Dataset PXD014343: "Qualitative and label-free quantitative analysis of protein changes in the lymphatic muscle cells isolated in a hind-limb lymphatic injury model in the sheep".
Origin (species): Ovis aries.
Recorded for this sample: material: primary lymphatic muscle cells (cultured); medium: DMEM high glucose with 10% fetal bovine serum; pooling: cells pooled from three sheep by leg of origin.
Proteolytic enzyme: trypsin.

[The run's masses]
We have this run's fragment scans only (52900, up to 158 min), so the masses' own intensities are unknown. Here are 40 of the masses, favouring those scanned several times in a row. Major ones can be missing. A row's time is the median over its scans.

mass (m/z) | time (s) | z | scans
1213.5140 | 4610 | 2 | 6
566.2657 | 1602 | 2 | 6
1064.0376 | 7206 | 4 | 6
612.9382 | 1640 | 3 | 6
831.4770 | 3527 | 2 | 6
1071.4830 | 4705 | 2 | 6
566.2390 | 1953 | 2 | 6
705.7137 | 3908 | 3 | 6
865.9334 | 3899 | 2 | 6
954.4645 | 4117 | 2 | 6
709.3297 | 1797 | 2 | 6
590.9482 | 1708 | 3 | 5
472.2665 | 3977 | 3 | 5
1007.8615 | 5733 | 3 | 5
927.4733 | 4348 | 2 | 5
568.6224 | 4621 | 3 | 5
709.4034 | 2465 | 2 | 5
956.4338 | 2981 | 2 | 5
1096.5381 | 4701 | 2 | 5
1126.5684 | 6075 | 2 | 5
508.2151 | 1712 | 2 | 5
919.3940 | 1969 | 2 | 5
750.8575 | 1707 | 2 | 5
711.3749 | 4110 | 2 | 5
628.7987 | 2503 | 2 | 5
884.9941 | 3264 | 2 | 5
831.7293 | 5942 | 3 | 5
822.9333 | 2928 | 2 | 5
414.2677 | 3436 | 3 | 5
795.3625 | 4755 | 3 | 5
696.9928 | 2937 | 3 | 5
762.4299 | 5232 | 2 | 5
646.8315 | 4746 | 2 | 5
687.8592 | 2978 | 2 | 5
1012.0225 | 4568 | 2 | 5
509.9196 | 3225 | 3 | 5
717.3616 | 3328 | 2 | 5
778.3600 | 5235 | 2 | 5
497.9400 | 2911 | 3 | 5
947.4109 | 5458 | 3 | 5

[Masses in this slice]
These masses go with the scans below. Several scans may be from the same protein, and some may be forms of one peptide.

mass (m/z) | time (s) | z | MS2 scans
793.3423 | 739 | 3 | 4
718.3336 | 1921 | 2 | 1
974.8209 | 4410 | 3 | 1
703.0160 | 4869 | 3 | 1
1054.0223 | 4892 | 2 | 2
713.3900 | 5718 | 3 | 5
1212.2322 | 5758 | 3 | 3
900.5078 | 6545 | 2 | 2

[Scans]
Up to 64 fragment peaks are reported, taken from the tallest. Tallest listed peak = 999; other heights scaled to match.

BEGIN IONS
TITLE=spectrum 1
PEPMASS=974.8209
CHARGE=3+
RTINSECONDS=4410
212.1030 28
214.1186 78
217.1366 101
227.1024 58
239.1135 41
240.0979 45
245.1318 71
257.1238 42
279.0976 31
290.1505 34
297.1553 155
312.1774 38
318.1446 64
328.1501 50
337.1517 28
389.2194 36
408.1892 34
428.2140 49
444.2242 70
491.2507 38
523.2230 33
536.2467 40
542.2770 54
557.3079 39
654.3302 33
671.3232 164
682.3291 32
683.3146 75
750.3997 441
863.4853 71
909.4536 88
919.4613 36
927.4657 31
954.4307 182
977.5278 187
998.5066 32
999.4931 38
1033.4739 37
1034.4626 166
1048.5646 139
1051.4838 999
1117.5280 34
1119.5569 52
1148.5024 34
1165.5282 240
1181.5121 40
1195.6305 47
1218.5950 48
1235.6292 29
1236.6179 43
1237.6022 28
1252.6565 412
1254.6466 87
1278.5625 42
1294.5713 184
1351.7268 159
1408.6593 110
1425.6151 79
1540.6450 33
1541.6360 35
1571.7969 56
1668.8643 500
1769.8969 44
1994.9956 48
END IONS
Fragment annotation: y2 +HR = 312.1774 | y6 = 750.3997 | y7 +L = 863.4853 | y8 +N = 977.5278 | y9 +A = 1048.5646 | y10 +F = 1195.6305 | y11 +G = 1252.6565 | y12 +V = 1351.7268 | y14 +GY = 1571.7969 | y15 +P = 1668.8643 | y16 +T = 1769.8969 | y18(2+) +PE = 998.5066 | b2 +QQ = 257.1238 | b8 = 927.4657 | y11-NH3 = 1235.6292 | b2-H2O = 239.1135 | b2-NH3 = 240.0979 | b3-NH3 = 337.1517 | b4-NH3 = 408.1892 | b5-NH3 = 536.2467 | b6-H2O = 682.3291 | b6-NH3 = 683.3146 | b8-H2O = 909.4536 | NP internal = 212.1030 | PE internal = 227.1024 | QPA internal = 297.1553 | PGY internal = 318.1446 | PET internal = 328.1501 | QFI internal = 389.2194 | PAQF internal = 444.2242 | PAQFI internal = 557.3079
Call: QQPAQFINPETPGYVGFANLPNQVHR
Confidence in the match: 0.90
Source protein: Septin 2 (SEPTIN2, A0AC11DN88)

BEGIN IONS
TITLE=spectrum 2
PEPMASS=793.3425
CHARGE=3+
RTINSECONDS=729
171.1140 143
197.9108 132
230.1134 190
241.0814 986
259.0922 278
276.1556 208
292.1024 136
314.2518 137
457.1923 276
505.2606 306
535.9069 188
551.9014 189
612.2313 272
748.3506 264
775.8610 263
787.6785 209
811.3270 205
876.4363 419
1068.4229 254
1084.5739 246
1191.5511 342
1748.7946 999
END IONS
Fragment annotation: y2 +EK = 276.1556 | y4 +TQ = 505.2606 | y6 +QD = 748.3506 | y7 +K = 876.4363 | y10 +GEE = 1191.5511 | y15 = 1748.7946 | b2-NH3 = 241.0814 | b5-H2O = 612.2313 | b9-H2O = 1068.4229 | a2 = 230.1134 | p-NH3(3+) = 787.6785 | EE internal = 259.0922 | PTEE internal = 457.1923
Call: QEEENPTEETGEEKQDTQEK
Confidence in the match: 0.90
Source protein: Endosulfine alpha (ENSA, A0AC11BB91)

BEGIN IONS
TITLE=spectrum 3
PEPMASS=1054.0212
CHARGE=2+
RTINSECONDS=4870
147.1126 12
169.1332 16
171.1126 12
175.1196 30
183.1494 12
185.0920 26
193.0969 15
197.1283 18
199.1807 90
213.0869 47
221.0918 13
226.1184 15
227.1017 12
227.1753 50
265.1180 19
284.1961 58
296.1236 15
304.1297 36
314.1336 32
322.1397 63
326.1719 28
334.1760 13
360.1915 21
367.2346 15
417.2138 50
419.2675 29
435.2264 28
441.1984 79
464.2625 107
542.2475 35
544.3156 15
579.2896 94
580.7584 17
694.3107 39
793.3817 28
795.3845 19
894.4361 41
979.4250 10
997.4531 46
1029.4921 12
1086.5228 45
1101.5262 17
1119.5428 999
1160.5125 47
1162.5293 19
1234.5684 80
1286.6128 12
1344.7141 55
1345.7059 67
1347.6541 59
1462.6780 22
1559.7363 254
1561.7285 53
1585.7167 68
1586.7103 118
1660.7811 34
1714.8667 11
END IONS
Fragment annotation: y1 +R = 175.1196 | y4 +AFA = 464.2625 | y5 +D = 579.2896 | y6 +D = 694.3107 | y7 +V = 793.3817 | y8 +T = 894.4361 | y10 +PQ = 1119.5428 | y11 +D = 1234.5684 | y12 +L = 1347.6541 | y13 +D = 1462.6780 | y14 +P = 1559.7363 | y15 +T = 1660.7811 | b2 +II = 227.1753 | b3 +G = 284.1961 | y10-H2O = 1101.5262 | a2 = 199.1807 | IG internal = 171.1126 | PD-CO internal = 185.0920 | GY-CO internal = 193.0969 | PD internal = 213.0869 | GY internal = 221.0918 | PQ internal = 226.1184 | YT internal = 265.1180 | TPD-H2O internal = 296.1236 | GYT-H2O internal = 304.1297 | TPD internal = 314.1336 | GYT internal = 322.1397 | PDL internal = 326.1719 | IGY internal = 334.1760 | IGYT internal = 435.2264 | PDLD internal = 441.1984
Call: IIGYTPDLDPQTVDDAFAR
Confidence in the match: 0.99
Source protein: 72 kDa type IV collagenase (JEQ12_004981, A0A6P9FQM5)

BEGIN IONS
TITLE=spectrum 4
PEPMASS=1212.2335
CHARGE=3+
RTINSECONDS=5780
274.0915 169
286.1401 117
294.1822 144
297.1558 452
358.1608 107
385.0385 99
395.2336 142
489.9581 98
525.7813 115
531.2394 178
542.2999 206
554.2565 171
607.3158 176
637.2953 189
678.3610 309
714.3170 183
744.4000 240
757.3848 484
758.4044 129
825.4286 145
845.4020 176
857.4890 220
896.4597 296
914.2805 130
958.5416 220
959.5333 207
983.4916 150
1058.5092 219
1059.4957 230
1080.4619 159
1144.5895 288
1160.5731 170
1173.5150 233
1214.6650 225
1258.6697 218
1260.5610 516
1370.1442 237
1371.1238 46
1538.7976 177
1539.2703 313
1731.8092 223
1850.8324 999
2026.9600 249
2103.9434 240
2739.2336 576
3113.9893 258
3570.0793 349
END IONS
Fragment annotation: y7 = 744.4000 | y8 +L = 857.4890 | y9 +T = 958.5416 | y10 +W = 1144.5895 | y15 = 1731.8092 | y26 = 2739.2336 | y26(2+) = 1370.1442 | b3 +DGL = 286.1401 | b6 +LAH = 607.3158 | b7 +A = 678.3610 | b8 +F = 825.4286 | b9 +A = 896.4597 | b11(2+) +PG = 525.7813 | DEL internal = 358.1608
Call: DGLLAHAFAPGPGVGGDSHFDDDELWTLGEGQVVR
Confidence in the match: 0.90
Source protein: 72 kDa type IV collagenase (JEQ12_004981, A0A6P9FQM5)

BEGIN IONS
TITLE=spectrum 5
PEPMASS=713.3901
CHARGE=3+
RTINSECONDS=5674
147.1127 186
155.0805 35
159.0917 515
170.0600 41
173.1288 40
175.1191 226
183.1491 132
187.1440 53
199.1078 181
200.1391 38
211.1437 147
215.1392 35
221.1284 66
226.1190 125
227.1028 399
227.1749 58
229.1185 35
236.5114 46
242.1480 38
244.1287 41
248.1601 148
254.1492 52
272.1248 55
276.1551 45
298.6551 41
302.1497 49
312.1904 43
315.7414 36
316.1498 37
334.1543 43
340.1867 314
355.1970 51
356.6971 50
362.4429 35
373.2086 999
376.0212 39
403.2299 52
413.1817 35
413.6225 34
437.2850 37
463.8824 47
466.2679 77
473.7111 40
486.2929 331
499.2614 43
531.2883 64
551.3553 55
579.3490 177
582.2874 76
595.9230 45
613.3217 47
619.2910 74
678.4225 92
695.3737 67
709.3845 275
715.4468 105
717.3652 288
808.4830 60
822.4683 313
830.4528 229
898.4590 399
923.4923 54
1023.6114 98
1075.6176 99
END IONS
Fragment annotation: y1 +K = 147.1127 | y2 +E = 276.1551 | y3 +P = 373.2086 | y4 +L = 486.2929 | y6(2+) +PE = 356.6971 | y7 +W = 898.4590 | b2 +DK = 244.1287 | b6(2+) = 298.6551 | b7 +L = 709.3845 | b7(2+) = 355.1970 | b8 +L = 822.4683 | b2-H2O = 226.1190 | b2-NH3 = 227.1028 | b8-NH3(2+) = 403.2299 | b11-H2O = 1075.6176 | b17-NH3(2+) = 923.4923 | GP internal = 155.0805 | PL-CO internal = 183.1491 | PT internal = 199.1078 | PL internal = 211.1437 | LL internal = 227.1749 | FW internal = 334.1543 | PEL internal = 340.1867 | WPE internal = 413.1817 | PTGPL internal = 466.2679 | PTGPLL internal = 579.3490 | imm. W = 159.0917
Call: DKPTGPLLVATFWPELPEK
Confidence in the match: 0.99
Source protein: 72 kDa type IV collagenase (JEQ12_004981, A0A6P9FQM5)

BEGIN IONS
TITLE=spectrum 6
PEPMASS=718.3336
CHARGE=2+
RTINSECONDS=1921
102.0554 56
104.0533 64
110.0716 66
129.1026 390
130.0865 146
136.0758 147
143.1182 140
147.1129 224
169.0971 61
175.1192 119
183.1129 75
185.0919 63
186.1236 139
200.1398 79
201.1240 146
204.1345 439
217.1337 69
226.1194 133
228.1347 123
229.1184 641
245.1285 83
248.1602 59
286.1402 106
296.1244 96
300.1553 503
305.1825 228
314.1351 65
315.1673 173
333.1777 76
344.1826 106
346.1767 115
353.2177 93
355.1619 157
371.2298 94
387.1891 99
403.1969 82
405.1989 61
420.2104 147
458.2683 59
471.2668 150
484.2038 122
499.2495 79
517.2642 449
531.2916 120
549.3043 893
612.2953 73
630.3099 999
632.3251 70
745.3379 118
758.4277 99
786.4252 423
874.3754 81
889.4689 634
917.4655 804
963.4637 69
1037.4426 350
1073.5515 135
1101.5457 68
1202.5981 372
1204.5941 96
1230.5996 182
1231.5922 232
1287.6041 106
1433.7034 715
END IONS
Fragment annotation: y1 +K = 147.1129 | y3 +EE = 405.1989 | y5 +PQ = 630.3099 | y6 +D = 745.3379 | y7 +E = 874.3754 | y8 +Y = 1037.4426 | b2 +ID = 229.1184 | b3 +A = 300.1553 | y1-H2O = 129.1026 | y1-NH3 = 130.0865 | y3-H2O = 387.1891 | y5-H2O = 612.2953 | a2 = 201.1240 | DAV internal = 286.1402 | PQE internal = 355.1619 | PQEE internal = 484.2038 | imm. E = 102.0554 | imm. Y = 136.0758
Call: IDAVYEDPQEEK
Confidence in the match: 0.99
Source protein: 72 kDa type IV collagenase (JEQ12_004981, A0A6P9FQM5)
Likely co-fragmented peptide: LSNRPAFMPSEGK (2+), giving y2 = 204.1345 | b3 = 315.1673 | y3 = 333.1777 | y4 = 420.2104 | b4 = 471.2668 | y5 = 517.2642 | b7 = 786.4252 | b8 = 917.4655 | y9 = 963.4637 | b10 = 1101.5457 | b11 = 1230.5996

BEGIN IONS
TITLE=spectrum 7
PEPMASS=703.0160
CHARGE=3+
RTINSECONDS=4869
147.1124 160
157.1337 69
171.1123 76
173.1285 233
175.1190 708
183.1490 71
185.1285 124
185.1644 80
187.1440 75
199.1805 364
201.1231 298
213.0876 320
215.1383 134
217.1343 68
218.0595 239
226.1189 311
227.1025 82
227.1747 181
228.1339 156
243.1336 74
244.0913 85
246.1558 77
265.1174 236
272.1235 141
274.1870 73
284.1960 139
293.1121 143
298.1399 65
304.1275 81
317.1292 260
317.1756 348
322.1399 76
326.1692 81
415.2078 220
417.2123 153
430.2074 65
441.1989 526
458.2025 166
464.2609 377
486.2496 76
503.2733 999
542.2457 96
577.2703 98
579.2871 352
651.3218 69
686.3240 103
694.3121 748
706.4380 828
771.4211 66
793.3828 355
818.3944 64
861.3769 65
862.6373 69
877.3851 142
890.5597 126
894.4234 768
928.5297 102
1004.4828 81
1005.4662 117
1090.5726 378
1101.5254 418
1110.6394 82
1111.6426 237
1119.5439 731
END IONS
Same neutral mass as scan 3, at another charge and at about the same time. The peaks in common include that scan's b3, y1, y4, y5, y6, y7, y8 and y10.
Fragment annotation: y1 +R = 175.1190 | y2 +A = 246.1558 | y4 +AF = 464.2609 | y5 +D = 579.2871 | y6 +D = 694.3121 | y7 +V = 793.3828 | y8 +T = 894.4234 | y10 +PQ = 1119.5439 | b2 +II = 227.1747 | b3 +G = 284.1960 | y9-H2O = 1004.4828 | y9-NH3 = 1005.4662 | y10-H2O = 1101.5254 | a2 = 199.1805 | GYT-H2O internal = 304.1275 | GYT internal = 322.1399 | PDL internal = 326.1692 | PDLD internal = 441.1989
Call: IIGYTPDLDPQTVDDAFAR
Confidence in the match: 0.99
Source protein: 72 kDa type IV collagenase (JEQ12_004981, A0A6P9FQM5)

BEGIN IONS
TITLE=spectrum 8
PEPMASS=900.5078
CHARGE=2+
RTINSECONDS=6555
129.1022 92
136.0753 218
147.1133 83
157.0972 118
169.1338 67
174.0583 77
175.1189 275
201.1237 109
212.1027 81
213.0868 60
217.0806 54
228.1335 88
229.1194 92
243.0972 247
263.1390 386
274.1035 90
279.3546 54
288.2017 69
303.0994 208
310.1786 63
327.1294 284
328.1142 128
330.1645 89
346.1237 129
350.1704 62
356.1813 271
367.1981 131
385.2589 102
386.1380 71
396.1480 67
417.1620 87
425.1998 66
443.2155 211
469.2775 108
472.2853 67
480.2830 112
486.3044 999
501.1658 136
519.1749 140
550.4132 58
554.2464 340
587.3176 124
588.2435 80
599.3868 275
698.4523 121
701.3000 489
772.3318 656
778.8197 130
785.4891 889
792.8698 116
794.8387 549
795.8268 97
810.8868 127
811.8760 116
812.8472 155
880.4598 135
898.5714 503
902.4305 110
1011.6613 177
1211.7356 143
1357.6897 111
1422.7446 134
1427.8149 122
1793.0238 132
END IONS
Fragment annotation: no assignments
Call: no confident match

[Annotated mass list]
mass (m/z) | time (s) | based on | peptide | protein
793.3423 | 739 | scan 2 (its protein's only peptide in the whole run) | QEEENPTEETGEEKQDTQEK | ENSA (rests on one peptide)
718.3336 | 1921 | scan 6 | IDAVYEDPQEEK | 72 kDa type IV collagenase (A0A6P9FQM5)
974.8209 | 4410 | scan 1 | QQPAQFINPETPGYVGFANLPNQVHR | SEPTIN2
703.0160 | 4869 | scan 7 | IIGYTPDLDPQTVDDAFAR | 72 kDa type IV collagenase (A0A6P9FQM5)
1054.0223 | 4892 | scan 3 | IIGYTPDLDPQTVDDAFAR | 72 kDa type IV collagenase (A0A6P9FQM5)
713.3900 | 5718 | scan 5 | DKPTGPLLVATFWPELPEK | 72 kDa type IV collagenase (A0A6P9FQM5)
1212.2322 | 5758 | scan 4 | DGLLAHAFAPGPGVGGDSHFDDDELWTLGEGQVVR | 72 kDa type IV collagenase (A0A6P9FQM5)
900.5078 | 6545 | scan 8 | no label | -

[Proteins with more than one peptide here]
- Scans 3, 4, 5, 6 and 7: 4 peptides of 72 kDa type IV collagenase (JEQ12_004981, A0A6P9FQM5). These scans cover residues 129-147, 189-223 and 502-532 of its 661 residues.